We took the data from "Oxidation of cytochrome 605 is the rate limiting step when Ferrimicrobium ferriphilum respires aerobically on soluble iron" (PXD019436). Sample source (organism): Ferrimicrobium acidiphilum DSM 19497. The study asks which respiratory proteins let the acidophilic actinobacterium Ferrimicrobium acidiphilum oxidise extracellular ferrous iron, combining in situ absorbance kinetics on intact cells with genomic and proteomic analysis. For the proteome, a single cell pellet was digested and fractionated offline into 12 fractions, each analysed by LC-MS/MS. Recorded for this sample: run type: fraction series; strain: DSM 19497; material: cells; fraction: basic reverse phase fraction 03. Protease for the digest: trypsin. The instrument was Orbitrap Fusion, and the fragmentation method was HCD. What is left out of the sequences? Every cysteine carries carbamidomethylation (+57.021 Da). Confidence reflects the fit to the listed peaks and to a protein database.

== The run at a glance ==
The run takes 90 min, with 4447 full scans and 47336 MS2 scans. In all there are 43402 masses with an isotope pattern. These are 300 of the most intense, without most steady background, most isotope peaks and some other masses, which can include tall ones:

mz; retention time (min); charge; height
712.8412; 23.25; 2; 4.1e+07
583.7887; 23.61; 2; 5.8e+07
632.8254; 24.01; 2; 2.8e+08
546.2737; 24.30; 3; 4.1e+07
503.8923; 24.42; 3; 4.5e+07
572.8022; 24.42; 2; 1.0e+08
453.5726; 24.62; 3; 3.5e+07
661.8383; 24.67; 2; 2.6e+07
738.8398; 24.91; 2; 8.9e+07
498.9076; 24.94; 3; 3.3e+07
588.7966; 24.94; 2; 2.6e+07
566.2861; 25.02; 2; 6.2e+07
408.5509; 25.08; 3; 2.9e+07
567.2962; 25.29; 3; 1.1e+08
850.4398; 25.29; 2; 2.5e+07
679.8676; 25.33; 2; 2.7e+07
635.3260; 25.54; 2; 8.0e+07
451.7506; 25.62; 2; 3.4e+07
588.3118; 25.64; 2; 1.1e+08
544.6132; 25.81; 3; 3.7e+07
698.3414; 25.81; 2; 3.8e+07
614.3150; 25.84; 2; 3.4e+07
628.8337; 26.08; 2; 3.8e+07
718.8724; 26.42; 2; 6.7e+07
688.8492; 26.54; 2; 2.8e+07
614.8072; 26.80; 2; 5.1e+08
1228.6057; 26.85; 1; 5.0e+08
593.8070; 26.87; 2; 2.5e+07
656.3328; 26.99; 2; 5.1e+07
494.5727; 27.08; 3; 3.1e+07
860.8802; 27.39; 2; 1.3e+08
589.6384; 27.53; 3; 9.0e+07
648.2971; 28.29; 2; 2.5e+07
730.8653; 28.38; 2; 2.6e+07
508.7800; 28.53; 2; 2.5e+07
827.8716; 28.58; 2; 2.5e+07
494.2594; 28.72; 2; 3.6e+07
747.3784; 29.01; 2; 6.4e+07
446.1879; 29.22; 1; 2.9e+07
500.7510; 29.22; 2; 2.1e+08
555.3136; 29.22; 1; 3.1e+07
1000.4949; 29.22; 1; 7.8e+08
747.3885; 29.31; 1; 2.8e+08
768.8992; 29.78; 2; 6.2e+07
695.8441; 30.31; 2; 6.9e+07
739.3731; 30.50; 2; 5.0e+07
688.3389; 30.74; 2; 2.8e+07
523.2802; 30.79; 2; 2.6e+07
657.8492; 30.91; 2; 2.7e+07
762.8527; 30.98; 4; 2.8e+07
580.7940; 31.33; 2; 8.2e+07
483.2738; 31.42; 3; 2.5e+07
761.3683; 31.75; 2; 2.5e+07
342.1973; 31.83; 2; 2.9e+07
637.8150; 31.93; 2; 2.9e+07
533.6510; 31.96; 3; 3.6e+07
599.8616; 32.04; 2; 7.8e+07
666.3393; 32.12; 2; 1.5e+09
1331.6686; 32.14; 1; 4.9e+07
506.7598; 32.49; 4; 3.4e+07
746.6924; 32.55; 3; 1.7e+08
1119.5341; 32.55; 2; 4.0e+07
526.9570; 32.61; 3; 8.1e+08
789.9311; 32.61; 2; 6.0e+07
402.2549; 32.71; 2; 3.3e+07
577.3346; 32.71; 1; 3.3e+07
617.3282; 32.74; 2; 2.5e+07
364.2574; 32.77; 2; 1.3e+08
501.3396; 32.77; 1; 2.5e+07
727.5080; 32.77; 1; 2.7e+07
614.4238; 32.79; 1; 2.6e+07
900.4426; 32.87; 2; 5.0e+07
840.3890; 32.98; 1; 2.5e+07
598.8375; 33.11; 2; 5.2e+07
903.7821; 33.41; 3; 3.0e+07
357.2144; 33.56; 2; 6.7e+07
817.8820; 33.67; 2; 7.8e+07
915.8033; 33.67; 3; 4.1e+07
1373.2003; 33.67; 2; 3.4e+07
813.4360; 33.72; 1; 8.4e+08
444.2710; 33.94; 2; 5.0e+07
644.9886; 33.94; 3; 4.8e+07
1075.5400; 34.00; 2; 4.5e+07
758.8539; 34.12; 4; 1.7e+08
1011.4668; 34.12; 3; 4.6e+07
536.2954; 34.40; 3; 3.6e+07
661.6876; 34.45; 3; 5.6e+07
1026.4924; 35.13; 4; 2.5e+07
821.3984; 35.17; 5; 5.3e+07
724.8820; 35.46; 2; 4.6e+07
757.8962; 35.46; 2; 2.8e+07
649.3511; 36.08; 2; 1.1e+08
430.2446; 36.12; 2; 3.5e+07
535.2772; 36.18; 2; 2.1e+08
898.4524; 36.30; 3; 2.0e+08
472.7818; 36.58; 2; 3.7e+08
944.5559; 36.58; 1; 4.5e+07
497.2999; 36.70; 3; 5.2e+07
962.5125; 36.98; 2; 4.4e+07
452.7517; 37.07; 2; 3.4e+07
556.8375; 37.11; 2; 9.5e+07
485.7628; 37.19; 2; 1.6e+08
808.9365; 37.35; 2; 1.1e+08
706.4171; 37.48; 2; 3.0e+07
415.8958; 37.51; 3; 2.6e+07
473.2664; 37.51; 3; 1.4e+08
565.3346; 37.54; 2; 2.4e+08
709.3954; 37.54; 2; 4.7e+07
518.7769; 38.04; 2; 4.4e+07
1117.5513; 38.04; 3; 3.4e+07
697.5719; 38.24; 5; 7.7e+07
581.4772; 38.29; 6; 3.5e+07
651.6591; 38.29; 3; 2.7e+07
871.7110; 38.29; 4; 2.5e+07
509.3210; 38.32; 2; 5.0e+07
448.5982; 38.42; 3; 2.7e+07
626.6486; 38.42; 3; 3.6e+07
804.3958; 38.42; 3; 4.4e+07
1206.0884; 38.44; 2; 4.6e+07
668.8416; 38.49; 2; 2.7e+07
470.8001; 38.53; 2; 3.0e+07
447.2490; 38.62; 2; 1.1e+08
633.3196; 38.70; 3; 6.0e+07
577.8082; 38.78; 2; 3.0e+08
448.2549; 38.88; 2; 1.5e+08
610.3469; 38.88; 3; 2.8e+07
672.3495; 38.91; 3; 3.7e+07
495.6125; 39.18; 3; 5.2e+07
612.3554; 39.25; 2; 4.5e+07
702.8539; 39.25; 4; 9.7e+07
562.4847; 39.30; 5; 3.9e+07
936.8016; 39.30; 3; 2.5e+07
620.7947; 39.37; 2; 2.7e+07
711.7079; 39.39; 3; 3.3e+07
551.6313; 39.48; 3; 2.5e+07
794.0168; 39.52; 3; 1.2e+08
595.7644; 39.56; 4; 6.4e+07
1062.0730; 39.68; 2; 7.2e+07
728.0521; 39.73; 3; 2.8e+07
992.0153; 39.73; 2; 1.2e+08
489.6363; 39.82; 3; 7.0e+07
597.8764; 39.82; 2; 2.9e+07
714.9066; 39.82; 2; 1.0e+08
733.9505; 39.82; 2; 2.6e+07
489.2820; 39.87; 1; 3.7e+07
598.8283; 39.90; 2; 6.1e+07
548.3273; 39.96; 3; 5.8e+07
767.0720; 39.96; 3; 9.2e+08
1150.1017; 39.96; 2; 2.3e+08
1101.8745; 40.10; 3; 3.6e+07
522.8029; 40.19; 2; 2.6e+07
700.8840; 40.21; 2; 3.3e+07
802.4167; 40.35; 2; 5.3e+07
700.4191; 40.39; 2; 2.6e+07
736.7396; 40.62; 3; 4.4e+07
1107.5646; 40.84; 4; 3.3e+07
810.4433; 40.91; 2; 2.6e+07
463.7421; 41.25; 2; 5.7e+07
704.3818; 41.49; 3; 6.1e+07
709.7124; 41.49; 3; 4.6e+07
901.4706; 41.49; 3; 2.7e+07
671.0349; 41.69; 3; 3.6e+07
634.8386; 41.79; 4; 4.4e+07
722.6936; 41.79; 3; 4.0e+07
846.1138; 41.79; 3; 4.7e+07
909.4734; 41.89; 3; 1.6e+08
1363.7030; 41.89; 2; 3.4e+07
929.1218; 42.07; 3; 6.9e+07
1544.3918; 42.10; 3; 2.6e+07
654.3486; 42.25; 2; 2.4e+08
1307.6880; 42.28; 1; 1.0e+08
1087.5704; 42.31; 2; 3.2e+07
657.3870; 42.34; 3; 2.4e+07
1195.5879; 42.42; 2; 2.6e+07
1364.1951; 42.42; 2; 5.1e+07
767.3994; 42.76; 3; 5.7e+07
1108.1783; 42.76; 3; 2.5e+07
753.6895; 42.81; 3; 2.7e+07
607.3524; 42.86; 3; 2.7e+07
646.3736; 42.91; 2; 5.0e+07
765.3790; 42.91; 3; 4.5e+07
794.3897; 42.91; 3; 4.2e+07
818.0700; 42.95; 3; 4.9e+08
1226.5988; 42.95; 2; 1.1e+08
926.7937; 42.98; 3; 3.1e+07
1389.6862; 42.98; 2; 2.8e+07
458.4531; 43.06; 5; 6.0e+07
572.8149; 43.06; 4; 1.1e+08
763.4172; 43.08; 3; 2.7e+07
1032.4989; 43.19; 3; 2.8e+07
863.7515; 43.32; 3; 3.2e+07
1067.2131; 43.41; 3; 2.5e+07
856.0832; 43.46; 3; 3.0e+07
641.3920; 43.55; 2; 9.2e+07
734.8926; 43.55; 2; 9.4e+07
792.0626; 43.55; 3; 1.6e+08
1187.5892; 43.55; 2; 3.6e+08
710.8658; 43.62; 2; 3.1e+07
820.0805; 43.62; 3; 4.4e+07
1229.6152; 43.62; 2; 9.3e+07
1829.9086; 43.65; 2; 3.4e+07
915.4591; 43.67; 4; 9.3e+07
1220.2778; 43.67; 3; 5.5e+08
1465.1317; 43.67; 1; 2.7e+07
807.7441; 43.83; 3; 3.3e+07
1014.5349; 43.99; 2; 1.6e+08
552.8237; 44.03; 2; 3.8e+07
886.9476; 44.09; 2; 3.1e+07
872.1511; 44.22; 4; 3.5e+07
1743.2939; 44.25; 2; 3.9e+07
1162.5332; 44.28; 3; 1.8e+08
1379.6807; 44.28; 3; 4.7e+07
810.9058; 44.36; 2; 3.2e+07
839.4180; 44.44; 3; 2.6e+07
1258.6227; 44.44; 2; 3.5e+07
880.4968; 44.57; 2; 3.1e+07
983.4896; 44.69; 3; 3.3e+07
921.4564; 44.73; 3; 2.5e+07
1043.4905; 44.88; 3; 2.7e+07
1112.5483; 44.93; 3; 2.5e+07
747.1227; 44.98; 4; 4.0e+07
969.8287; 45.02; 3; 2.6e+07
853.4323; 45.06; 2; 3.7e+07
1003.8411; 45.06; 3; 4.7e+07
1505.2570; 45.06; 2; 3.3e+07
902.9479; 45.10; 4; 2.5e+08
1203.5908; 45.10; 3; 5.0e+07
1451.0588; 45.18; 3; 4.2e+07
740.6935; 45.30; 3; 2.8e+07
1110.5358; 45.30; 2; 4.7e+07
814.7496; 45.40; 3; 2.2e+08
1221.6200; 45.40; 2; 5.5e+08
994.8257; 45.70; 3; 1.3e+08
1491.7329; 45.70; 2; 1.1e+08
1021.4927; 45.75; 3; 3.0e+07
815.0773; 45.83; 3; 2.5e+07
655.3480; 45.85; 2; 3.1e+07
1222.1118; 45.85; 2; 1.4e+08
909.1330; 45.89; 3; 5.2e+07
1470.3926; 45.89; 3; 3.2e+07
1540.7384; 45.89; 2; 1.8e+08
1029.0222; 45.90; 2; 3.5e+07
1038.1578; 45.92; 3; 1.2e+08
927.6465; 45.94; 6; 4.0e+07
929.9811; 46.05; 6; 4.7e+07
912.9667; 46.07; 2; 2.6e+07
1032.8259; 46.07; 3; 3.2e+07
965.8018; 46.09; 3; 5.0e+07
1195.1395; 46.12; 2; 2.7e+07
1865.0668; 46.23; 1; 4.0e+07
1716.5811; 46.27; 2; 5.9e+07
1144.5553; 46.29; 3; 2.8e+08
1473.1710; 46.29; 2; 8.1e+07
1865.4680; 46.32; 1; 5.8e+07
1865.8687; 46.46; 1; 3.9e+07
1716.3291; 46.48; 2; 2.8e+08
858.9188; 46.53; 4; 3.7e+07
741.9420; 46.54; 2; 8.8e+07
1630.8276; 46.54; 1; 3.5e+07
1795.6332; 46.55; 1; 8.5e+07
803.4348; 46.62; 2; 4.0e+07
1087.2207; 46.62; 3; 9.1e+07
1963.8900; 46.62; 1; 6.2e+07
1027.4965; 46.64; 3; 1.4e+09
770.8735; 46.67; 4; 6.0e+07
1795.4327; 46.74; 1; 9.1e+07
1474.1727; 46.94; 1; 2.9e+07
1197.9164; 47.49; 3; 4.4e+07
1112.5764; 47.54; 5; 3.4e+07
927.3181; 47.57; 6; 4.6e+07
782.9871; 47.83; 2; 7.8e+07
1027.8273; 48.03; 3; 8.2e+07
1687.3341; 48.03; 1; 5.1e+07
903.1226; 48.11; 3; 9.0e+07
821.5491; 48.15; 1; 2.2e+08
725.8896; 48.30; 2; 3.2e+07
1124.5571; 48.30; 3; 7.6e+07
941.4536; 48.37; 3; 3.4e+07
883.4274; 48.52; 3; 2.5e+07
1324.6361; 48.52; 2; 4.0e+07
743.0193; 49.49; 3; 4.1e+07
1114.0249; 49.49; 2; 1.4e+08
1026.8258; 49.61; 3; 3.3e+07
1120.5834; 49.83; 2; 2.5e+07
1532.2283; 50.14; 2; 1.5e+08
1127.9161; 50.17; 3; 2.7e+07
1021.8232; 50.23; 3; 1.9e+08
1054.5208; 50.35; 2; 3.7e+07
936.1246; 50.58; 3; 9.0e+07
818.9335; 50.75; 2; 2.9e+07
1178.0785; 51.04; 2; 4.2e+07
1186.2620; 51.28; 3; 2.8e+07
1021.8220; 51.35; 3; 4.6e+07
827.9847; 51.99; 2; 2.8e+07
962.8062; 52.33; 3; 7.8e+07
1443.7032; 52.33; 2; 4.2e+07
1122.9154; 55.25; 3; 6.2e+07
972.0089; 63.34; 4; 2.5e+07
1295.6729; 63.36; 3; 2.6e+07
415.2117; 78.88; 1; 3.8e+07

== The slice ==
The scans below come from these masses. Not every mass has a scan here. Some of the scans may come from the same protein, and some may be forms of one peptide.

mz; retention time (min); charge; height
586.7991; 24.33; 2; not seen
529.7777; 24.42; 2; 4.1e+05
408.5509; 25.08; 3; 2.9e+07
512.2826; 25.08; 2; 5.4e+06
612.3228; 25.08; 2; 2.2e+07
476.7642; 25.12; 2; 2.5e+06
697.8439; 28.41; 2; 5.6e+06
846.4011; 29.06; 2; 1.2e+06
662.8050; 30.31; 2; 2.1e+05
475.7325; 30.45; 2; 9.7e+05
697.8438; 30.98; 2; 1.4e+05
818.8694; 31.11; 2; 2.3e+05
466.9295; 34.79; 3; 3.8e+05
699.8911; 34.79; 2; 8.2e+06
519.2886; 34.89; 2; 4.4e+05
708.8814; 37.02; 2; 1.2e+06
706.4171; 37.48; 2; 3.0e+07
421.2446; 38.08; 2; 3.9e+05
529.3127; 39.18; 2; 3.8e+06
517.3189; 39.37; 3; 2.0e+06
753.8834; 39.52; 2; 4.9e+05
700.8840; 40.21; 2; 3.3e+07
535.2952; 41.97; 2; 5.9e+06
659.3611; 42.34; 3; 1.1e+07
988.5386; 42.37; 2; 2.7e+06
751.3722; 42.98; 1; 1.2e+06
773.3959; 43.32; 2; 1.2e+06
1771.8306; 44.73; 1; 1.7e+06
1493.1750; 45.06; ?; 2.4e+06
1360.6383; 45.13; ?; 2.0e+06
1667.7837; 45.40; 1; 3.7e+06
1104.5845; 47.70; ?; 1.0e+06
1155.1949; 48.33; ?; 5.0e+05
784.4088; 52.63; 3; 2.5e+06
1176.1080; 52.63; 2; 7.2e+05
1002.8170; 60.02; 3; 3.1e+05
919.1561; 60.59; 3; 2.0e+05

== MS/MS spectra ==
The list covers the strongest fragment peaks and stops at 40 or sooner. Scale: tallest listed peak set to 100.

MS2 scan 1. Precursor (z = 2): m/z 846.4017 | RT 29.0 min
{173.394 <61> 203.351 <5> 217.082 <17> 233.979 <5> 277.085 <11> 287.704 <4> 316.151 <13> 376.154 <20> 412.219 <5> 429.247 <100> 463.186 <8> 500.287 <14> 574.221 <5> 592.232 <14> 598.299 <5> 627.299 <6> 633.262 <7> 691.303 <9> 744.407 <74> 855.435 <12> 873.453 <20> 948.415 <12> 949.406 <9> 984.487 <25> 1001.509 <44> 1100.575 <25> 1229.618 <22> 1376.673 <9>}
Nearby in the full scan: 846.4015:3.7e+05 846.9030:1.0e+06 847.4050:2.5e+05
Peptide: SEVM[Oxidation]EVQEPFAPGQK - very strong, 99%
Protein: Adenylosuccinate lyase (purB, A0A0D8FWF8)
Ions assigned:
mz,ion
429.247,y4
500.287,y5
744.407,y7
873.453,y8
1001.509,y9
1100.575,y10
1229.618,y11
1376.673,y12
217.082,b2
316.151,b3
463.186,b4
592.232,b5
691.303,b6
948.415,b8
412.219,y4-NH3
855.435,y8-H2O
984.487,y9-NH3
574.221,b5-H2O
627.299,b6-CH4SO
277.085,int. M[Oxidation]E
376.154,int. EVM[Oxidation]
598.299,int. PFAPGQ

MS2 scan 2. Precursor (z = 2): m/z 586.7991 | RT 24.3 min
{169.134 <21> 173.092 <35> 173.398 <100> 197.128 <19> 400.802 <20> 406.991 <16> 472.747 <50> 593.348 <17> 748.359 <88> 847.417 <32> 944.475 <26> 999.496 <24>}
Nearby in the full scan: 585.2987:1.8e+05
Peptide: DLPVGATTQDR - strong, 90%
Protein: NADH-quinone oxidoreductase subunit E (nuoE, A0A0D8FWK8)
Ions assigned:
mz,ion
748.359,y7
847.417,y8
944.475,y9
472.747,y9^2+
169.134,int. PV-CO
173.092,int. AT
197.128,int. PV

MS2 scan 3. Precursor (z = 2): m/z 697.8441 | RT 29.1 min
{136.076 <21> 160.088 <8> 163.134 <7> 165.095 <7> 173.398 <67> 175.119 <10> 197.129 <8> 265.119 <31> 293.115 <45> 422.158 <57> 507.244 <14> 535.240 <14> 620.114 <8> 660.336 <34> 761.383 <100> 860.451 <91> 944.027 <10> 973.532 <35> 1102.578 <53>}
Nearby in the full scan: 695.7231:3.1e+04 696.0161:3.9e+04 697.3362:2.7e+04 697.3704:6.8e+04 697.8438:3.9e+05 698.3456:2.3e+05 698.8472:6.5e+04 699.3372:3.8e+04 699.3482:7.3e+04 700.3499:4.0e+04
Peptide: YEEIVTGEAEVR - very strong, 99%
Protein: Translation initiation factor IF-2 (infB, A0A0D8FYI4)
Ions assigned:
mz,ion
175.119,y1
660.336,y6
761.383,y7
860.451,y8
973.532,y9
1102.578,y10
293.115,b2
422.158,b3
535.240,b4
265.119,a2
507.244,a4
136.076,imm(Y)

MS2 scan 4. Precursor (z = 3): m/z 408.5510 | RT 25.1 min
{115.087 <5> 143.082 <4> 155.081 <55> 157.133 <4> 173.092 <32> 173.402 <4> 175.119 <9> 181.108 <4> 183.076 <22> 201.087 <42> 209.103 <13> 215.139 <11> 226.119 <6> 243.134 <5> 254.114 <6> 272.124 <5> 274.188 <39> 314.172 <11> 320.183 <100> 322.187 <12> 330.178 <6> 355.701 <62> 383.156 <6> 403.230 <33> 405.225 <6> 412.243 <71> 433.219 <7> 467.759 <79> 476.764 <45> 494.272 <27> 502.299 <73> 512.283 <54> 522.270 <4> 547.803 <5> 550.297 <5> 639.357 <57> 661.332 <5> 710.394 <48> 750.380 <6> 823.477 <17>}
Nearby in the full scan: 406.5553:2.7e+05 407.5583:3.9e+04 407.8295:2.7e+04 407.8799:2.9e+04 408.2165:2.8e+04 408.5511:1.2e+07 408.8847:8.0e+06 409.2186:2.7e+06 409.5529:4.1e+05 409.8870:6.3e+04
Peptide: EAAELAHVEVR - very strong, 99%
Protein: Translation initiation factor IF-2 (infB, A0A0D8FYI4)
Ions assigned:
mz,ion
175.119,y1
274.188,y2
403.230,y3
502.299,y4
639.357,y5
320.183,y5^2+
710.394,y6
355.701,y6^2+
823.477,y7
412.243,y7^2+
476.764,y8^2+
512.283,y9^2+
547.803,y10^2+
201.087,b2
272.124,b3
467.759,y8-H2O^2+
183.076,b2-H2O
254.114,b3-H2O
383.156,b4-H2O
173.092,a2
115.087,int. AA-CO
143.082,int. AA
181.108,int. AH-CO
209.103,int. AH
215.139,int. EL-CO
243.134,int. EL
314.172,int. AEL
322.187,int. LAH

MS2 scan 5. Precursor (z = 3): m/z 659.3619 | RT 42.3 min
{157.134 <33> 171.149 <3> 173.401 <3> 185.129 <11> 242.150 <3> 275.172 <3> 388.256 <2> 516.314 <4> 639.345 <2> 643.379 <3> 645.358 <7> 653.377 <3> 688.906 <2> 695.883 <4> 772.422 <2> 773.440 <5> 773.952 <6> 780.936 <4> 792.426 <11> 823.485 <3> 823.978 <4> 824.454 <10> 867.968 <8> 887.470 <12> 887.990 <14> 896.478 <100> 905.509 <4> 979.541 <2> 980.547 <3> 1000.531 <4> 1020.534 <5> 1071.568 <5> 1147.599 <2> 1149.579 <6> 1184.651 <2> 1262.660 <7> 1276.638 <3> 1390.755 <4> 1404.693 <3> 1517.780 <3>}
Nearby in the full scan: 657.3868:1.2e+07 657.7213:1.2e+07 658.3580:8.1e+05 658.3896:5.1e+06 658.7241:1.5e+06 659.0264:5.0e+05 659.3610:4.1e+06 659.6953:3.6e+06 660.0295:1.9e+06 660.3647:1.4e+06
Peptide: AIGSSGIKLEDLFEQIQK - very strong, 99%
Protein: Translation initiation factor IF-2 (infB, A0A0D8FYI4)
Ions assigned:
mz,ion
275.172,y2
388.256,y3
516.314,y4
645.358,y5
792.426,y6
905.509,y7
1020.534,y8
1149.579,y9
1262.660,y10
1390.755,y11
695.883,y11^2+
780.936,y13^2+
824.454,y14^2+
867.968,y15^2+
896.478,y16^2+
185.129,b2
242.150,b3
1071.568,b11
1184.651,b12
772.422,y13-NH3^2+
887.470,y16-H2O^2+
157.134,a2

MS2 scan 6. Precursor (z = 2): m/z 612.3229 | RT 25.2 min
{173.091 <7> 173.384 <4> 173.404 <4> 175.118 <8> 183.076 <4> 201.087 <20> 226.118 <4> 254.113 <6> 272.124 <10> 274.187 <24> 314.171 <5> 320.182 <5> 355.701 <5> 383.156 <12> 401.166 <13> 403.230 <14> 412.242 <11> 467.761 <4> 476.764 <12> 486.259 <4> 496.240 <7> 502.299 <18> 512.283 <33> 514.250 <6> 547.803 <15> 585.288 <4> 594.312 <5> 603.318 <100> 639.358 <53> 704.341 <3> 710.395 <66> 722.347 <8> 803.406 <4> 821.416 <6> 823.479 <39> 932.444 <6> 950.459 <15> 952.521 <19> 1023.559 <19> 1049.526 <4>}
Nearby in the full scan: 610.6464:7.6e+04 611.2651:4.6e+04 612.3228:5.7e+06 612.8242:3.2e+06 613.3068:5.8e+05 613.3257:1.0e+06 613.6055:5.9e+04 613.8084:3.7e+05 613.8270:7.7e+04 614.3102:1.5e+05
Same neutral mass as scan 4, at another charge and at about the same time. Recurring here: scan 4's y5^2+, y6, y6^2+, y7, y7^2+, y8^2+, y9^2+ and y10^2+.
Peptide: EAAELAHVEVR - very strong, 99%
Protein: Translation initiation factor IF-2 (infB, A0A0D8FYI4)
Ions assigned:
mz,ion
175.118,y1
274.187,y2
403.230,y3
502.299,y4
639.358,y5
320.182,y5^2+
710.395,y6
355.701,y6^2+
823.479,y7
412.242,y7^2+
952.521,y8
476.764,y8^2+
1023.559,y9
512.283,y9^2+
547.803,y10^2+
201.087,b2
272.124,b3
401.166,b4
514.250,b5
585.288,b6
722.347,b7
821.416,b8
950.459,b9
1049.526,b10
467.761,y8-H2O^2+
183.076,b2-H2O
254.113,b3-H2O
383.156,b4-H2O
496.240,b5-H2O
704.341,b7-H2O
803.406,b8-H2O
932.444,b9-H2O
173.091,a2
486.259,a5
603.318,precursor-H2O^2+
314.171,int. AEL

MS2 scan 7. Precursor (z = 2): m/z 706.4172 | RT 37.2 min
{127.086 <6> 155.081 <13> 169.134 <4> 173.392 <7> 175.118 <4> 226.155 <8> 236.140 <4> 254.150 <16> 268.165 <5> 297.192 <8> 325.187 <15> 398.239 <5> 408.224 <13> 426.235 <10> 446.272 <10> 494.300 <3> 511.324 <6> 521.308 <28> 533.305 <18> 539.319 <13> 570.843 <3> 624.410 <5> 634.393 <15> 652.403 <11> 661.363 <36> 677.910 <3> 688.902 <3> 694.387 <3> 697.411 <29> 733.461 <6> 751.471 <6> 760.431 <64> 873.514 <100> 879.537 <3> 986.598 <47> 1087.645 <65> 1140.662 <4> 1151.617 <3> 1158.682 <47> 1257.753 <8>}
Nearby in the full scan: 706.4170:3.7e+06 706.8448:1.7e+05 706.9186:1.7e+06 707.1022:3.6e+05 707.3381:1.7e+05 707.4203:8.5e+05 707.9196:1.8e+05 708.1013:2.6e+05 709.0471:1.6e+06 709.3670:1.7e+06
Peptide: GPVATILVQSGTLR - very strong, 99%
Protein: Translation initiation factor IF-2 (infB, A0A0D8FYI4)
Ions assigned:
mz,ion
175.118,y1
446.272,y4
533.305,y5
661.363,y6
760.431,y7
873.514,y8
986.598,y9
1087.645,y10
1158.682,y11
1257.753,y12
677.910,y13^2+
155.081,b2
254.150,b3
325.187,b4
426.235,b5
539.319,b6
652.403,b7
751.471,b8
879.537,b9
570.843,y11-H2O^2+
236.140,b3-H2O
408.224,b5-H2O
521.308,b6-H2O
634.393,b7-H2O
733.461,b8-H2O
127.086,a2
226.155,a3
297.192,a4
398.239,a5
511.324,a6
624.410,a7
697.411,precursor-H2O^2+
268.165,int. PVA

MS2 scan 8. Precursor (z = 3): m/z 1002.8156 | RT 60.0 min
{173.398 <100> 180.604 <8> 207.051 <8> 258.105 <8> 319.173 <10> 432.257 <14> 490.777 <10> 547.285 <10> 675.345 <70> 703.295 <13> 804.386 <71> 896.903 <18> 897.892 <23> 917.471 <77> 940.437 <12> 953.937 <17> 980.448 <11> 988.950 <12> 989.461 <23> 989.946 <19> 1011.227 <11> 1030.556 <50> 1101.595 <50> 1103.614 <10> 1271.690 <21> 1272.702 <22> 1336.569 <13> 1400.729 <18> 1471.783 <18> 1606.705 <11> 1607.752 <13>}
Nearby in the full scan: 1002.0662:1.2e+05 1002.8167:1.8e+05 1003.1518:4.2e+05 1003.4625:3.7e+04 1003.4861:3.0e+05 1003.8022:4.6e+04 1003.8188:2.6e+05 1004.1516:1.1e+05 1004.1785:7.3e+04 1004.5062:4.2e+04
Peptide: MVHN[Deamidated]GIEYGMMASLAEGLAILEGADIGSR - moderate, 70%
Protein: 6-phosphogluconate dehydrogenase, NADP(+)-dependent, decarboxylating (gndA, A0A0D8FRN7), if the peptide is right
Ions assigned:
mz,ion
319.173,y3
432.257,y4
547.285,y5
675.345,y7
804.386,y8
917.471,y9
1030.556,y10
1101.595,y11
1271.690,y13
1400.729,y14
1471.783,y15
1606.705,b15
988.950,b19^2+
980.448,b19-NH3^2+
989.461,b19^2+ isotope
1272.702,y13 isotope

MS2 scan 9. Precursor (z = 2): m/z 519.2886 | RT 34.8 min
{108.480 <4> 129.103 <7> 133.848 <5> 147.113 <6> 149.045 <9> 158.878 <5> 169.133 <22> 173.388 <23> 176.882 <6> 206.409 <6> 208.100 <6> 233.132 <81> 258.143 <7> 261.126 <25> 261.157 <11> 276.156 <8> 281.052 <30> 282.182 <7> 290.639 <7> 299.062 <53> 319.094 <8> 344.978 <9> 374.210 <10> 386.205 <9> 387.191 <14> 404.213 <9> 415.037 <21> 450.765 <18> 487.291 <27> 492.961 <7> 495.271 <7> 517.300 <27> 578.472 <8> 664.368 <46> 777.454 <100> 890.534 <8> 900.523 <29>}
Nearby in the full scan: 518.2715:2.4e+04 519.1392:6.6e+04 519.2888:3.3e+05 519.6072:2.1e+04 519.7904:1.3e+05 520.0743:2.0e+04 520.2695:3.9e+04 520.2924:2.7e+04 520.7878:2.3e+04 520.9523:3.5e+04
Peptide: M[Oxidation]ILFLQEK - very strong, 99%
Protein: Miniconductance mechanosensitive channel MscM (mscM, A0A0D8FUT0)
Ions assigned:
mz,ion
147.113,y1
276.156,y2
404.213,y3
517.300,y4
664.368,y5
777.454,y6
890.534,y7
261.126,b2
374.210,b3
129.103,y1-H2O
258.143,y2-H2O
386.205,y3-H2O
387.191,y3-NH3
233.132,a2
487.291,precursor-CH4SO^2+
261.157,int. LF

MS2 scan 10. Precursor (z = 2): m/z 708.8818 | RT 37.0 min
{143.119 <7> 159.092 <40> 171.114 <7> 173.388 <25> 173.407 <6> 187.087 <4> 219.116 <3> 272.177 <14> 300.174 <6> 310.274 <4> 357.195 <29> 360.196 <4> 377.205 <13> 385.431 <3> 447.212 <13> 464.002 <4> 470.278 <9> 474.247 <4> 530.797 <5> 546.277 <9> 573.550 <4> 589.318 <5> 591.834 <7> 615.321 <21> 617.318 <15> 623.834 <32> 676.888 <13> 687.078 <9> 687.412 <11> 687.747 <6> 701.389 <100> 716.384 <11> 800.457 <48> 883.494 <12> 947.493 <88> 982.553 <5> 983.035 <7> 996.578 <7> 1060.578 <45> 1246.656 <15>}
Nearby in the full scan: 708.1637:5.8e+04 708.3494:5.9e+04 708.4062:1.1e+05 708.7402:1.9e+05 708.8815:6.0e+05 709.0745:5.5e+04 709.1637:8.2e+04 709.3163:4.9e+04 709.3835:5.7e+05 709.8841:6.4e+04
Peptide: AVWLM[Oxidation]VPAGVTEK - very strong, 99%
Protein: 6-phosphogluconate dehydrogenase, NADP(+)-dependent, decarboxylating (gndA, A0A0D8FRN7)
Ions assigned:
mz,ion
377.205,y3
701.389,y7
800.457,y8
947.493,y9
474.247,y9^2+
1060.578,y10
530.797,y10^2+
1246.656,y11
623.834,y11^2+
171.114,b2
357.195,b3
470.278,b4
617.318,b5
716.384,b6
883.494,y9-CH4SO
996.578,y10-CH4SO
591.834,y11-CH4SO^2+
615.321,y11-NH3^2+
143.119,a2
589.318,a5
676.888,precursor-CH4SO^2+
272.177,int. WL-CO
300.174,int. WL
360.196,int. LM[Oxidation]V
447.212,int. WLM[Oxidation]
546.277,int. VWLM[Oxidation]
159.092,imm(W)

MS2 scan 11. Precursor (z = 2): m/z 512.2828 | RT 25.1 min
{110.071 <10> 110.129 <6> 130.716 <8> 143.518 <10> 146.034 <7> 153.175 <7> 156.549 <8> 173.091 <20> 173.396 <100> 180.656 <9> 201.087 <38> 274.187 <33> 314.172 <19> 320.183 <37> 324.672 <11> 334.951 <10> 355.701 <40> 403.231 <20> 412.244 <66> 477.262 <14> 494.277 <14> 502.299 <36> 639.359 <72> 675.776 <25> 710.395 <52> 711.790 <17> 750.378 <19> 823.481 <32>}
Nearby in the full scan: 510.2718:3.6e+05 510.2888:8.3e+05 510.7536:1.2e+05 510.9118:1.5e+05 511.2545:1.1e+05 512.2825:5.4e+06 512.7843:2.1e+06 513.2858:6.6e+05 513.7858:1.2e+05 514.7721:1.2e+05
Against scan 4, this peptide measures about 200.08 Da lighter. The two peak together, so the shorter may have broken off the longer in the ion source. Shared peaks include scan 4's y3, y4, y5, y5^2+, y6, y6^2+, y7 and y7^2+.
Peptide: AELAHVEVR - very strong, 99%
Protein: Translation initiation factor IF-2 (infB, A0A0D8FYI4)
Ions assigned:
mz,ion
274.187,y2
403.231,y3
502.299,y4
639.359,y5
320.183,y5^2+
710.395,y6
355.701,y6^2+
823.481,y7
412.244,y7^2+
201.087,b2
314.172,b3
750.378,b7
173.091,a2
110.071,imm(H)

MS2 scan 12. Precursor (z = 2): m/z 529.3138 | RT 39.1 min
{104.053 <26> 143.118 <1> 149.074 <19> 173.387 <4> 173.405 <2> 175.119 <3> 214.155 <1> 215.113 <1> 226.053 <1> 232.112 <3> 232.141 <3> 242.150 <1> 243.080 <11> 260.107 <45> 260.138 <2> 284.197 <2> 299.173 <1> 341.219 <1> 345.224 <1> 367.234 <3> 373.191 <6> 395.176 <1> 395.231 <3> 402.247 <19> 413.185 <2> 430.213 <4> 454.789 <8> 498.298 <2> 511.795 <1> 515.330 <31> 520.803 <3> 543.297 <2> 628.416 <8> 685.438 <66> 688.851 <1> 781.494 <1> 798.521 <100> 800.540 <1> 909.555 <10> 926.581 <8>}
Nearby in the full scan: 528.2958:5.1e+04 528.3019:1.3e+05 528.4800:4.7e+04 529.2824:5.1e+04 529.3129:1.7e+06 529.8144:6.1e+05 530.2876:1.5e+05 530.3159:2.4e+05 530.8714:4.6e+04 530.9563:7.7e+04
Peptide: MQLGIIGLGR - very strong, 99%
Protein: 6-phosphogluconate dehydrogenase, NADP(+)-dependent, decarboxylating (gndA, A0A0D8FRN7)
Ions assigned:
mz,ion
175.119,y1
232.141,y2
345.224,y3
402.247,y4
515.330,y5
628.416,y6
685.438,y7
798.521,y8
926.581,y9
260.107,b2
373.191,b3
430.213,b4
543.297,b5
215.113,y2-NH3
781.494,y8-NH3
909.555,y9-NH3
243.080,b2-NH3
413.185,b4-NH3
232.112,a2
520.803,precursor-NH3^2+
214.155,int. QL-CO
242.150,int. QL
284.197,int. LGI
299.173,int. QLG
341.219,int. GIIG
104.053,imm(M)

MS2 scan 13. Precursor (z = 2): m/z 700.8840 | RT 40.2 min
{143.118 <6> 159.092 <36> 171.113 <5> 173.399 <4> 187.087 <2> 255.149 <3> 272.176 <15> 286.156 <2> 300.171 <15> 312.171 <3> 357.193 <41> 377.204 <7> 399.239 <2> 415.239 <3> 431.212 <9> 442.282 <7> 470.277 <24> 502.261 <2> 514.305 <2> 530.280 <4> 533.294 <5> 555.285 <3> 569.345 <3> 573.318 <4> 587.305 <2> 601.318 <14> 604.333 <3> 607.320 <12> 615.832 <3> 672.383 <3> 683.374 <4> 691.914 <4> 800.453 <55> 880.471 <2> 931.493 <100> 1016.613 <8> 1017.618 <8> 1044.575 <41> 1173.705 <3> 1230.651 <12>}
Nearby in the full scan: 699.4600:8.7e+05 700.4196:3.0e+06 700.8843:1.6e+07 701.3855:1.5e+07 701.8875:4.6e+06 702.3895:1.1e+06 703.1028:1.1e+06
Against scan 10, this peptide measures about 16.00 Da lighter. Shared peaks include that scan's b2, b3, b4, y3 and y8. Moved by the same mass, divided by the ion's charge: that scan's b5 to 601.318, y9 to 931.493, y10 to 1044.575, y11 to 1230.651, y11^2+ to 615.832.
Peptide: AVWLMVPAGVTEK - very strong, 99%
Protein: 6-phosphogluconate dehydrogenase, NADP(+)-dependent, decarboxylating (gndA, A0A0D8FRN7)
Ions assigned:
mz,ion
377.204,y3
533.294,y5
604.333,y6
800.453,y8
931.493,y9
1044.575,y10
1230.651,y11
615.832,y11^2+
171.113,b2
357.193,b3
470.277,b4
601.318,b5
587.305,y6-NH3
683.374,y7-H2O
607.320,y11-NH3^2+
143.118,a2
442.282,a4
272.176,int. WL-CO
286.156,int. VW
300.171,int. WL
399.239,int. VWL
431.212,int. WLM
530.280,int. VWLM
159.092,imm(W)

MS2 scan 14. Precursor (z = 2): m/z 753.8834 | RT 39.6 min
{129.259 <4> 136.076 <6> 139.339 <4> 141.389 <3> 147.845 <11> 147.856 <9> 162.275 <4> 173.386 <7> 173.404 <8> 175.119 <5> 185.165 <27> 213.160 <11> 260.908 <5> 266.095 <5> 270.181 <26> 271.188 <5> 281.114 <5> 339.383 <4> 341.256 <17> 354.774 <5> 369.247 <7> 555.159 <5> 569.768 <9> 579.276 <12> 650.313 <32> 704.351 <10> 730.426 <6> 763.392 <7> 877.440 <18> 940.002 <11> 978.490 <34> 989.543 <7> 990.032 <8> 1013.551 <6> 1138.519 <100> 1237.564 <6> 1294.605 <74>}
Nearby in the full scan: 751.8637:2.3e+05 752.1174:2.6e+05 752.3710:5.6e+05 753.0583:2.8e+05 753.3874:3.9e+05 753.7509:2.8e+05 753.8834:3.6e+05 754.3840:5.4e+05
Peptide: VIGVCTNIACMLR - very strong, 99%
Protein: NADH-quinone oxidoreductase subunit E (nuoE, A0A0D8FWK8)
Ions assigned:
mz,ion
175.119,y1
579.276,y4
650.313,y5
763.392,y6
877.440,y7
978.490,y8
1138.519,y9
569.768,y9^2+
1294.605,y11
704.351,y12^2+
213.160,b2
270.181,b3
369.247,b4
185.165,a2
341.256,a4

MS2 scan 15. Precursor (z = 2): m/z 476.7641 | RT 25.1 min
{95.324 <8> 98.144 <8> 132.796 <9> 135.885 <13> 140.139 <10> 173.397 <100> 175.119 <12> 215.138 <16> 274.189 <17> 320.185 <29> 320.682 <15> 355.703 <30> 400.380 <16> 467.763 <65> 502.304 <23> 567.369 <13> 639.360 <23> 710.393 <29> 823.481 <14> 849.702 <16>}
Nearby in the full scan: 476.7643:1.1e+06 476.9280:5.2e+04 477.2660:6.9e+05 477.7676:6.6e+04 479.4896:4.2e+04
Relative to scan 11, this peptide measures about 71.04 Da lighter. The peaks in common include that scan's y2, y4, y5, y5^2+, y6, y6^2+ and y7.
Peptide: ELAHVEVR - very strong, 99%
Protein: Translation initiation factor IF-2 (infB, A0A0D8FYI4)
Ions assigned:
mz,ion
175.119,y1
274.189,y2
502.304,y4
639.360,y5
320.185,y5^2+
710.393,y6
355.703,y6^2+
823.481,y7
215.138,a2
467.763,precursor-H2O^2+

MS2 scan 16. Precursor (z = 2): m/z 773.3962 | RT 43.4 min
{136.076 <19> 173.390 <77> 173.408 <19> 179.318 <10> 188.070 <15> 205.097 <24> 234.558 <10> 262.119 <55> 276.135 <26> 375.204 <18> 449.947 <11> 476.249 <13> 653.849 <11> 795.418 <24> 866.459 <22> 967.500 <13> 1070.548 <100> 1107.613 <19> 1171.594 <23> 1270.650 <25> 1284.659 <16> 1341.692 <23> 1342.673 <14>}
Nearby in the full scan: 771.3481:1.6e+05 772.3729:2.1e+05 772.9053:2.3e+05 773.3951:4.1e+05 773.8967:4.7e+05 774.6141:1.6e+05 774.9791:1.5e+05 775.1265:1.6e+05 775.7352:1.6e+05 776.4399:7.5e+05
Peptide: FNLTPVAHNLYAW - very strong, 99%
Protein: Uncharacterized protein (FEAC_24890, A0A0D8FRP0)
Ions assigned:
mz,ion
205.097,y1
276.135,y2
1070.548,y9
1171.594,y10
1284.659,y11
262.119,b2
375.204,b3
476.249,b4
1107.613,b10
1270.650,b11
1341.692,b12
136.076,imm(Y)

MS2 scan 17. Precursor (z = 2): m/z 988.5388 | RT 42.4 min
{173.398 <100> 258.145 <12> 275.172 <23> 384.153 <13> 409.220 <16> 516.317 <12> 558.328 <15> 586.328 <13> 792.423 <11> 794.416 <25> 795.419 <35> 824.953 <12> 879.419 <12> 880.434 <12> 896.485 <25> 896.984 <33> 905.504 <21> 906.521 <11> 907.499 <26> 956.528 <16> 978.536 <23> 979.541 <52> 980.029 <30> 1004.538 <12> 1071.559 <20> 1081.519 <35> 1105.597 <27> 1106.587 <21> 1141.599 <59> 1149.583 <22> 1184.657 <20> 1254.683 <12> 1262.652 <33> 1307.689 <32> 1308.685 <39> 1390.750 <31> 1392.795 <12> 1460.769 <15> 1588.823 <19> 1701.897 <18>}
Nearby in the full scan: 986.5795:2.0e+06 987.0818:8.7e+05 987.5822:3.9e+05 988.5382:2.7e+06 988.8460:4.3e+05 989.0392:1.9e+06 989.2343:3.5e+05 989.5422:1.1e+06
Same neutral mass as scan 5, in a different charge state and at about the same time. The peaks in common include scan 5's y2, y4, y6, y7, y9, y10, y11 and y16^2+.
Peptide: AIGSSGIKLEDLFEQIQK - very strong, 99%
Protein: Translation initiation factor IF-2 (infB, A0A0D8FYI4)
Ions assigned:
mz,ion
275.172,y2
516.317,y4
792.423,y6
905.504,y7
1149.583,y9
1262.652,y10
1390.750,y11
896.485,y16^2+
586.328,b7
956.528,b10
1071.559,b11
1184.657,b12
1460.769,b14
1588.823,b15
1701.897,b16
258.145,y2-NH3
558.328,a7
979.541,precursor-H2O^2+
980.029,precursor-NH3^2+
896.984,y16^2+ isotope

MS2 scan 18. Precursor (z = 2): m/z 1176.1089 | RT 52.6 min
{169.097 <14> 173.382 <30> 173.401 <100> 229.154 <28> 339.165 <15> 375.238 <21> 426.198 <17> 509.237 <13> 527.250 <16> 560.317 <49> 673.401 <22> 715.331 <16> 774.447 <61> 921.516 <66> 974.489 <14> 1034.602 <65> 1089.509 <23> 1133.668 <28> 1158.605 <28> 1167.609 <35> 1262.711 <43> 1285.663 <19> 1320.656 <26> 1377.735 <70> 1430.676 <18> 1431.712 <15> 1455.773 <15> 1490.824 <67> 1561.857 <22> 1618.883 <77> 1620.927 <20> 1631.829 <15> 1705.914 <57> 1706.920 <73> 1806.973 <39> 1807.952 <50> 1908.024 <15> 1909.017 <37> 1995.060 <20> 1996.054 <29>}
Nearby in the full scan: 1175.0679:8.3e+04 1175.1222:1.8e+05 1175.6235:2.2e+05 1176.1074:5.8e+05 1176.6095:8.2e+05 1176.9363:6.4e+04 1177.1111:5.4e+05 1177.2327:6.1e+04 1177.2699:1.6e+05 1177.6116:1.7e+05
Peptide: PASTSTTSGALDEVLFTLGQSLR - very strong, 99%
Protein: MarR family protein (FEAC_28320, A0A0D8FT45)
Ions assigned:
mz,ion
375.238,y3
560.317,y5
673.401,y6
774.447,y7
921.516,y8
1034.602,y9
1133.668,y10
1262.711,y11
1377.735,y12
1490.824,y13
1561.857,y14
1618.883,y15
1705.914,y16
1806.973,y17
1908.024,y18
1995.060,y19
169.097,b2
974.489,b11
1089.509,b12
339.165,b4-H2O
426.198,b5-H2O
527.250,b6-H2O
715.331,b8-H2O
1167.609,precursor-NH3^2+
1706.920,y16 isotope
1996.054,y19 isotope

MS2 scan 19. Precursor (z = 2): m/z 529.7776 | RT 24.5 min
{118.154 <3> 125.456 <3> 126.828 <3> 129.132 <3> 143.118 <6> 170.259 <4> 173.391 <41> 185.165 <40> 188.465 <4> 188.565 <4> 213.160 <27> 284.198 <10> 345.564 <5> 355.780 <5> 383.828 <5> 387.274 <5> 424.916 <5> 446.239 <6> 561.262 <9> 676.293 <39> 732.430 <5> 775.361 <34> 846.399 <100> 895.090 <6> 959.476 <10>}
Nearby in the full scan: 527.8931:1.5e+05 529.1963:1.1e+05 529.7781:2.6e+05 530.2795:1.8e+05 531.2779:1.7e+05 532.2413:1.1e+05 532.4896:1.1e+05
Peptide: VLAVN[Deamidated]DAEAR - very strong, 99%
Protein: Electron transfer flavoprotein subunit beta (etfB2, A0A0D8FTU7)
Ions assigned:
mz,ion
446.239,y4
561.262,y5
676.293,y6
775.361,y7
846.399,y8
959.476,y9
213.160,b2
284.198,b3
185.165,a2

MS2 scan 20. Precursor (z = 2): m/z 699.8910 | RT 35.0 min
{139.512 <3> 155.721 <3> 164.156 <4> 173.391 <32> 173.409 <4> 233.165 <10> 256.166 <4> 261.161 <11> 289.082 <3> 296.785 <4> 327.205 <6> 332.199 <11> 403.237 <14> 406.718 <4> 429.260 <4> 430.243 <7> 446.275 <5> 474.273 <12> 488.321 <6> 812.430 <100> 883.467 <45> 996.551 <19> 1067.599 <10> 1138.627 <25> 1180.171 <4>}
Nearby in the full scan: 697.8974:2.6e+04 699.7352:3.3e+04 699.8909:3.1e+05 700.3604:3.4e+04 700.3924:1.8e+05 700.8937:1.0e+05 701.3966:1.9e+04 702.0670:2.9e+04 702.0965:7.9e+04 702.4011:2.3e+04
Peptide: IFAALAPGVESAPR - strong, 90%
Protein: 6-phosphogluconate dehydrogenase, NADP(+)-dependent, decarboxylating (gndA, A0A0D8FRN7)
Ions assigned:
mz,ion
430.243,y4
812.430,y8
406.718,y8^2+
883.467,y9
996.551,y10
1067.599,y11
1138.627,y12
261.161,b2
332.199,b3
403.237,b4
233.165,a2
256.166,int. AAL
327.205,int. AALA

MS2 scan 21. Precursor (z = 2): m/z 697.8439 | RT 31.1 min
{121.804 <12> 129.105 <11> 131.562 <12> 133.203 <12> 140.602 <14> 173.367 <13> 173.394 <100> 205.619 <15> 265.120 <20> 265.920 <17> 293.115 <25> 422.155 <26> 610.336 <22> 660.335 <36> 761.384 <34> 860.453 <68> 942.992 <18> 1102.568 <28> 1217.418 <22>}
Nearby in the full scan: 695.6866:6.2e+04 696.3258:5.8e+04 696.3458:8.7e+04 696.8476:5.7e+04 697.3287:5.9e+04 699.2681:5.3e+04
The same precursor as scan 3, but 2 min later. Recurring here: that scan's b2, b3, y6, y7 and y8.
Peptide: YEEIVTGEAEVR - strong, 90%
Protein: Translation initiation factor IF-2 (infB, A0A0D8FYI4)
Ions assigned:
mz,ion
660.335,y6
761.384,y7
860.453,y8
293.115,b2
422.155,b3
265.120,a2

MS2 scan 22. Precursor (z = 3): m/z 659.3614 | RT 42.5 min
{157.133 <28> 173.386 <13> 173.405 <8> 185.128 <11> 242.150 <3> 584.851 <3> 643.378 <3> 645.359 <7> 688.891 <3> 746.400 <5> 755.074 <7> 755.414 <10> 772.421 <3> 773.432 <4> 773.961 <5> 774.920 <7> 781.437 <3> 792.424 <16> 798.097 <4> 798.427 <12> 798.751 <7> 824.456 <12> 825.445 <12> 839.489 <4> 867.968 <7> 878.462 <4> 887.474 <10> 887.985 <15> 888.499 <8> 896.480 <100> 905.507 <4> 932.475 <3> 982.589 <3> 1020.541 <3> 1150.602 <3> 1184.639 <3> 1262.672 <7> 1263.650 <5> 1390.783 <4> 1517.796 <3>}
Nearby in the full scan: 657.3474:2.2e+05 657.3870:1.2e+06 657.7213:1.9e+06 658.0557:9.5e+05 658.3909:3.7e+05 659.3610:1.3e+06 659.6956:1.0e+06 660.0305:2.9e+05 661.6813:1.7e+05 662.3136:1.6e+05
The same neutral mass as scan 17, in a different charge state and at about the same time. The peaks in common include that scan's b12, y6, y7, y10 and y16^2+.
Peptide: AIGSSGIKLEDLFEQIQK - very strong, 99%
Protein: Translation initiation factor IF-2 (infB, A0A0D8FYI4)
Ions assigned:
mz,ion
645.359,y5
792.424,y6
905.507,y7
1020.541,y8
1262.672,y10
1390.783,y11
824.456,y14^2+
867.968,y15^2+
896.480,y16^2+
185.128,b2
242.150,b3
1184.639,b12
888.499,y7-NH3
772.421,y13-NH3^2+
887.474,y16-H2O^2+
157.133,a2

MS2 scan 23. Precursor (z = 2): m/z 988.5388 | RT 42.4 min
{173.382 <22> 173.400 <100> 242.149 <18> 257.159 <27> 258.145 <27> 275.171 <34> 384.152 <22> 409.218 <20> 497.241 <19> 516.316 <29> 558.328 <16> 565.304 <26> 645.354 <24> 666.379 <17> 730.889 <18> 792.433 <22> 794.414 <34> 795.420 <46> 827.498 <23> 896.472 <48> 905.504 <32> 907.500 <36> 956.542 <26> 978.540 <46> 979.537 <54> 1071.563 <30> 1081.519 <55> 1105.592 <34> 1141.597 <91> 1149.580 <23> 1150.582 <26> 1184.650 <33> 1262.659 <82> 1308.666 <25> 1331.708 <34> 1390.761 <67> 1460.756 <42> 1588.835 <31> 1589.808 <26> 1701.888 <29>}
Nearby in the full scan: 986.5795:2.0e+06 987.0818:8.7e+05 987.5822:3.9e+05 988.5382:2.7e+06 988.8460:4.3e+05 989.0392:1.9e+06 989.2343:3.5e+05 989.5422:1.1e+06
Same precursor as scan 17 and at about the same time. Recurring here: that scan's y2, y4, y6, y7, y9, y10, y11 and y16^2+.
Peptide: AIGSSGIKLEDLFEQIQK - very strong, 99%
Protein: Translation initiation factor IF-2 (infB, A0A0D8FYI4)
Ions assigned:
mz,ion
275.171,y2
516.316,y4
645.354,y5
792.433,y6
905.504,y7
1149.580,y9
1262.659,y10
1390.761,y11
896.472,y16^2+
242.149,b3
827.498,b9
956.542,b10
1071.563,b11
1184.650,b12
1331.708,b13
1460.756,b14
730.889,b14^2+
1588.835,b15
1701.888,b16
257.159,y2-H2O
258.145,y2-NH3
979.537,precursor-H2O^2+
1150.582,y9 isotope

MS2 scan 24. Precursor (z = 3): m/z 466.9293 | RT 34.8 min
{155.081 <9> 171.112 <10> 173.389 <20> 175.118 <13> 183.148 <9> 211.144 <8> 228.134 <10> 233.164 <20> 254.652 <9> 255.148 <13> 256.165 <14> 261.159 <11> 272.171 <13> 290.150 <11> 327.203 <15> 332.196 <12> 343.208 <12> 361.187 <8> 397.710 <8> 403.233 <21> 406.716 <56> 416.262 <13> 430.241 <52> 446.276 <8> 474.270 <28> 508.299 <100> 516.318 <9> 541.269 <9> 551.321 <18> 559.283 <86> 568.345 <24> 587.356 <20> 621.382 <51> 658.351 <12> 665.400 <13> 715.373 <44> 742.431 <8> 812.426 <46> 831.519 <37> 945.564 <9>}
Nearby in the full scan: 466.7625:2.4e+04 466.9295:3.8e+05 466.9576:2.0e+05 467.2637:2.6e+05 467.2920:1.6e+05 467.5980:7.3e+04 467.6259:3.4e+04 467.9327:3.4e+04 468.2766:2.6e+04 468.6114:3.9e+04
Same neutral mass as scan 20, at another charge and at about the same time. Recurring here: scan 20's b2, b3, b4, y4, y8 and y8^2+.
Peptide: IFAALAPGVESAPR - very strong, 99%
Protein: 6-phosphogluconate dehydrogenase, NADP(+)-dependent, decarboxylating (gndA, A0A0D8FRN7)
Ions assigned:
mz,ion
175.118,y1
272.171,y2
343.208,y3
430.241,y4
559.283,y5
658.351,y6
715.373,y7
812.426,y8
406.716,y8^2+
261.159,b2
332.196,b3
403.233,b4
516.318,b5
587.356,b6
255.148,y2-NH3
541.269,y5-H2O
397.710,y8-H2O^2+
233.164,a2
155.081,int. PG
256.165,int. AAL
290.150,int. FAA
327.203,int. AALA
Looks chimeric with: IGAVLNPIIPVHR, 3+, precursor 466.96. Ions: b2 171.112, y4 508.299, b6 568.345, y5 621.382, b7 665.400, y7 831.519, y8 945.564

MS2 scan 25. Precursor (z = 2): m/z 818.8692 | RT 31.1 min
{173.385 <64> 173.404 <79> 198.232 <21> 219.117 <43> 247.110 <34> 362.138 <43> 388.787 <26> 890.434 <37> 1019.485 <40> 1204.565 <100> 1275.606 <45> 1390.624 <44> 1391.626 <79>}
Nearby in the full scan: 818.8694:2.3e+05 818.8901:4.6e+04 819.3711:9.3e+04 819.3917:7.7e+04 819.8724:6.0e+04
Peptide: M[Oxidation]VDAGQEQ[Deamidated]EAMLAAR - weak, 40%
Protein: Translation initiation factor IF-2 (infB, A0A0D8FYI4), if the peptide is right
Ions assigned:
mz,ion
890.434,y8
1019.485,y9
1204.565,y11
1275.606,y12
1390.624,y13
247.110,b2
362.138,b3
219.117,a2

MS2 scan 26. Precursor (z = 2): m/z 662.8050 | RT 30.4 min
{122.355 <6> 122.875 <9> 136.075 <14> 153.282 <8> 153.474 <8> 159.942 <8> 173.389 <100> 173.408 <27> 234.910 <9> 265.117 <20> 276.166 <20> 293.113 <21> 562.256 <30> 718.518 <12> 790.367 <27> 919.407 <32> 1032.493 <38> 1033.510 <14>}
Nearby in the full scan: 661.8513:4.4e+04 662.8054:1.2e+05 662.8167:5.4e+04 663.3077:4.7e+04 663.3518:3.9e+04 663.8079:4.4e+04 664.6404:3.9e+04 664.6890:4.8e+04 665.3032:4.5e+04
Peptide: YQ[Deamidated]LQ[Deamidated]DLGGGDTR - strong, 85%
Protein: Polyketide cyclase / dehydrase and lipid transport (FEAC_08220, A0A0D8FVR9)
Ions assigned:
mz,ion
276.166,y2
562.256,y6
790.367,y8
919.407,y9
1032.493,y10
293.113,b2
265.117,a2
136.075,imm(Y)

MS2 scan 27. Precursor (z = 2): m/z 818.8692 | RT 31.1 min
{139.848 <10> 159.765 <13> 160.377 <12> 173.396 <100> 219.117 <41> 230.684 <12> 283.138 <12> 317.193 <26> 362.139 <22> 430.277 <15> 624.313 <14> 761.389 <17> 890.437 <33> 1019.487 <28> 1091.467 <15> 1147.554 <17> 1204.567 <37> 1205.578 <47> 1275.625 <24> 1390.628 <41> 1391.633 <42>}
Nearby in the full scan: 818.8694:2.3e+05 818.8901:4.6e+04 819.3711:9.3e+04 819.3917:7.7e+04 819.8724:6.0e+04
Peptide: M[Oxidation]VDAGQEQ[Deamidated]EAMLAAR - very strong, 98%
Protein: Translation initiation factor IF-2 (infB, A0A0D8FYI4)
Ions assigned:
mz,ion
317.193,y3
430.277,y4
761.389,y7
890.437,y8
1019.487,y9
1147.554,y10
1204.567,y11
1275.625,y12
1390.628,y13
362.139,b3
219.117,a2
1205.578,y11 isotope
1391.633,y13 isotope

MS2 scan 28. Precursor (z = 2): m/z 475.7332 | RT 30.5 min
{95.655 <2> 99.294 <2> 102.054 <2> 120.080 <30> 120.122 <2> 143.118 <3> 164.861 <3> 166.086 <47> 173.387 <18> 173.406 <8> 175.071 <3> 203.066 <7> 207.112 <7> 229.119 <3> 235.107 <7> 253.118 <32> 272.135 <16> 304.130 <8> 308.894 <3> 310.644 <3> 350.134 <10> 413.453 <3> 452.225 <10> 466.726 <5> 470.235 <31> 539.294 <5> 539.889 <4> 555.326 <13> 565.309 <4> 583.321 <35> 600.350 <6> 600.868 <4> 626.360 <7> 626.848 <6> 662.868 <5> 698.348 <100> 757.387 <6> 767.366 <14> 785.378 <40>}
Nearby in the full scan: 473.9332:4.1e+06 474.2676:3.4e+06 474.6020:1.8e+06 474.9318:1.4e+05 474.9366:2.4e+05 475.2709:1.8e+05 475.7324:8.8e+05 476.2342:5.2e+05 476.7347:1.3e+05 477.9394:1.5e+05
Peptide: RDPTLDSF - very strong, 99%
Protein: 6-phosphogluconate dehydrogenase, NADP(+)-dependent, decarboxylating (gndA, A0A0D8FRN7)
Ions assigned:
mz,ion
166.086,y1
253.118,y2
272.135,b2
470.235,b4
583.321,b5
698.348,b6
785.378,b7
235.107,y2-H2O
350.134,y3-H2O
452.225,b4-H2O
565.309,b5-H2O
767.366,b7-H2O
555.326,a5
757.387,a7
466.726,precursor-H2O^2+
175.071,int. DS-CO
203.066,int. DS
229.119,int. LD
120.080,imm(F)

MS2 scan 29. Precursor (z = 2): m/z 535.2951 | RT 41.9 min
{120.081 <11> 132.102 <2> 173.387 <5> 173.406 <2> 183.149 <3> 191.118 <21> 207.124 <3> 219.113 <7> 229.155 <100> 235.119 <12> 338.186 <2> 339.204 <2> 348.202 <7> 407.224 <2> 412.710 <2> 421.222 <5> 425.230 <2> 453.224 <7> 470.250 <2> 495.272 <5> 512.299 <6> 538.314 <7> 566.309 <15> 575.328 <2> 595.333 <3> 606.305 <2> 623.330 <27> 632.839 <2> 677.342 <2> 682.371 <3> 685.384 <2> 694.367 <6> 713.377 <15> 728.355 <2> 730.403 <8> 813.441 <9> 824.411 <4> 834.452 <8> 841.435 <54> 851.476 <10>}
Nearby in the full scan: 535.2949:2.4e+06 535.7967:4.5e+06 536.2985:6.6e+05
Peptide: no peptide assigned

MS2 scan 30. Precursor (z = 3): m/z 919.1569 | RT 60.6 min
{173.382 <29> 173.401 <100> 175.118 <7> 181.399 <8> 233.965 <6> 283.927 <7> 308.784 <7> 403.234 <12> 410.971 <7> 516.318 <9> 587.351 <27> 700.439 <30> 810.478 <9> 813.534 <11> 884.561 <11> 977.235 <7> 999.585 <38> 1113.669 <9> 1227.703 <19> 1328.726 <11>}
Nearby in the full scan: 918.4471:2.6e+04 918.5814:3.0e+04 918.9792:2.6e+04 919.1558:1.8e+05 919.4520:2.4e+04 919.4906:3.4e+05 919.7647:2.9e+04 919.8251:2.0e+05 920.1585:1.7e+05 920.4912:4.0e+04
Peptide: LAVINDALTSWDQTDIDALIALLDR - strong, 90%
Protein: MarR family protein (FEAC_28320, A0A0D8FT45)
Ions assigned:
mz,ion
175.118,y1
403.234,y3
516.318,y4
587.351,y5
700.439,y6
813.534,y7
884.561,y8
999.585,y9
1227.703,y11
1328.726,y12
810.478,b8

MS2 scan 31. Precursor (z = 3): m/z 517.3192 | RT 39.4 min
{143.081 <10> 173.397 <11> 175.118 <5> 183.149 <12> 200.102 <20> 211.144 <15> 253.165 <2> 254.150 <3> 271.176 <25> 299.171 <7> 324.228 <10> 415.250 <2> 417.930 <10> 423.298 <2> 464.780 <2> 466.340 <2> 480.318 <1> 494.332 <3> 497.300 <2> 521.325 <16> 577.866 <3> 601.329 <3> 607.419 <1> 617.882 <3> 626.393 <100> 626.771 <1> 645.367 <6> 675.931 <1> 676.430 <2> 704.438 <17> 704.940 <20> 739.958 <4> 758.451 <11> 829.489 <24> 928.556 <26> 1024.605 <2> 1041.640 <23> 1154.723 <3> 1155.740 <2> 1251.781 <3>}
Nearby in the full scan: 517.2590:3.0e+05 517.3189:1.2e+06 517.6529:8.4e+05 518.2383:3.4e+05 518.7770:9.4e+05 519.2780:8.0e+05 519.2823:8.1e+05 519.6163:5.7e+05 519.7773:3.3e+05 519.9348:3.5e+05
Peptide: AAGVPIIVALNKIDR - very strong, 99%
Protein: Translation initiation factor IF-2 (infB, A0A0D8FYI4)
Ions assigned:
mz,ion
175.118,y1
645.367,y5
758.451,y6
829.489,y7
415.250,y7^2+
928.556,y8
464.780,y8^2+
1041.640,y9
521.325,y9^2+
1154.723,y10
577.866,y10^2+
1251.781,y11
626.393,y11^2+
675.931,y12^2+
704.438,y13^2+
739.958,y14^2+
143.081,b2
200.102,b3
299.171,b4
1024.605,y9-NH3
617.882,y11-NH3^2+
271.176,a4
183.149,int. PI-CO
211.144,int. PI
254.150,int. GVP
324.228,int. PII
423.298,int. VPII
494.332,int. PIIVA
607.419,int. PIIVAL
676.430,y12^2+ isotope
704.940,y13^2+ isotope

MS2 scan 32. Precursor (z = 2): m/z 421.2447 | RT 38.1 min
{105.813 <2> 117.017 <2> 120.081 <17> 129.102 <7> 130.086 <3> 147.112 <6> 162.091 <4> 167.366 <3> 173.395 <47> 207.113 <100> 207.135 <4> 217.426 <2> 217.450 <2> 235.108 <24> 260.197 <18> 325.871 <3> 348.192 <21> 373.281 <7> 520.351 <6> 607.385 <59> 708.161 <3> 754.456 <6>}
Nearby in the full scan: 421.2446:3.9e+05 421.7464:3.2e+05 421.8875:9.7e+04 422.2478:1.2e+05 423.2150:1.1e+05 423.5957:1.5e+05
Peptide: SFSFILK - very strong, 99%
Protein: Large ribosomal subunit protein uL11 (rplK, A0A0D8FX04)
Ions assigned:
mz,ion
147.112,y1
260.197,y2
373.281,y3
520.351,y4
607.385,y5
754.456,y6
235.108,b2
129.102,y1-H2O
130.086,y1-NH3
207.113,a2
348.192,int. SFI
120.081,imm(F)

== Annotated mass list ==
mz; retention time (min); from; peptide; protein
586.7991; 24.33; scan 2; DLPVGATTQDR; nuoE
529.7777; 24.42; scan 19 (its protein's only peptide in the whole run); VLAVN[Deamidated]DAEAR; etfB2 (rests on one peptide)
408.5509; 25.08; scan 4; EAAELAHVEVR; infB
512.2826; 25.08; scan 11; AELAHVEVR; infB
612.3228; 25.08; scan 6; EAAELAHVEVR; infB
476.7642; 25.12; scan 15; ELAHVEVR; infB
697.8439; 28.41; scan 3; YEEIVTGEAEVR; infB
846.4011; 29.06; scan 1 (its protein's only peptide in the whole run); SEVM[Oxidation]EVQEPFAPGQK; purB (rests on one peptide)
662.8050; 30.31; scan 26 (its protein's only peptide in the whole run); YQ[Deamidated]LQ[Deamidated]DLGGGDTR; Polyketide cyclase / dehydrase and lipid transport (A0A0D8FVR9) (rests on one peptide)
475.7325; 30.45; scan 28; RDPTLDSF; gndA
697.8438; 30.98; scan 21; YEEIVTGEAEVR; infB
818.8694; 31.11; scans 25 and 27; M[Oxidation]VDAGQEQ[Deamidated]EAMLAAR; infB
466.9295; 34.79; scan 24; IFAALAPGVESAPR; gndA
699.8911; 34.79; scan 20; IFAALAPGVESAPR; gndA
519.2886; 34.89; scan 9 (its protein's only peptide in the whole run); M[Oxidation]ILFLQEK; mscM (rests on one peptide)
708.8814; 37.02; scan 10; AVWLM[Oxidation]VPAGVTEK; gndA
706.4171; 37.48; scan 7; GPVATILVQSGTLR; infB
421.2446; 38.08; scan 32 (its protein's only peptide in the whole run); SFSFILK; rplK (rests on one peptide)
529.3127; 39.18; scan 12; MQLGIIGLGR; gndA
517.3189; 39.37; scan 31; AAGVPIIVALNKIDR; infB
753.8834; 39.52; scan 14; VIGVCTNIACMLR; nuoE
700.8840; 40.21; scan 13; AVWLMVPAGVTEK; gndA
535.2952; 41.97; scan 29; unassigned; -
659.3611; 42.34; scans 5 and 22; AIGSSGIKLEDLFEQIQK; infB
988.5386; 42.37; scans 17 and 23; AIGSSGIKLEDLFEQIQK; infB
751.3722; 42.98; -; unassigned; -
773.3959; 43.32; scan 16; FNLTPVAHNLYAW; Uncharacterized protein (A0A0D8FRP0)
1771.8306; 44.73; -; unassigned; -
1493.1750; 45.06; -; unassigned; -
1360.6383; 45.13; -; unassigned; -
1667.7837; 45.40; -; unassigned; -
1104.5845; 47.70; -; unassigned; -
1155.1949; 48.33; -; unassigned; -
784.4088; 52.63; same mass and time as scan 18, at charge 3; PASTSTTSGALDEVLFTLGQSLR; MarR family protein (A0A0D8FT45)
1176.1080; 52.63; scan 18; PASTSTTSGALDEVLFTLGQSLR; MarR family protein (A0A0D8FT45)
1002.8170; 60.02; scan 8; MVHN[Deamidated]GIEYGMMASLAEGLAILEGADIGSR (uncertain); gndA, if the peptide is right
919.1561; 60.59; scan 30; LAVINDALTSWDQTDIDALIALLDR; MarR family protein (A0A0D8FT45)

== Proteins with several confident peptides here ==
- Scans 2 and 14: 2 peptides of NADH-quinone oxidoreductase subunit E (nuoE, A0A0D8FWK8). These scans cover residues 78-90 and 104-114 of its 195 residues.
- Scans 3, 4, 5, 6, 7, 11, 15, 17, 21, 22, 23, 27 and 31: 8 peptides of Translation initiation factor IF-2 (infB, A0A0D8FYI4). These scans cover residues 387-401, 515-529, 606-619, 697-714, 787-797 and 821-832 of its 919 residues. Scan 25 may belong here too.
- Scans 10, 12, 13, 20, 24 and 28: 4 peptides of 6-phosphogluconate dehydrogenase, NADP(+)-dependent, decarboxylating (gndA, A0A0D8FRN7). These scans cover residues 1-10, 62-74, 147-160 and 266-273 of its 337 residues. Scan 8 may belong here too.
- Scans 18 and 30: 2 peptides of MarR family protein (FEAC_28320, A0A0D8FT45). These scans cover residues 2-24 and 117-141 of its 170 residues.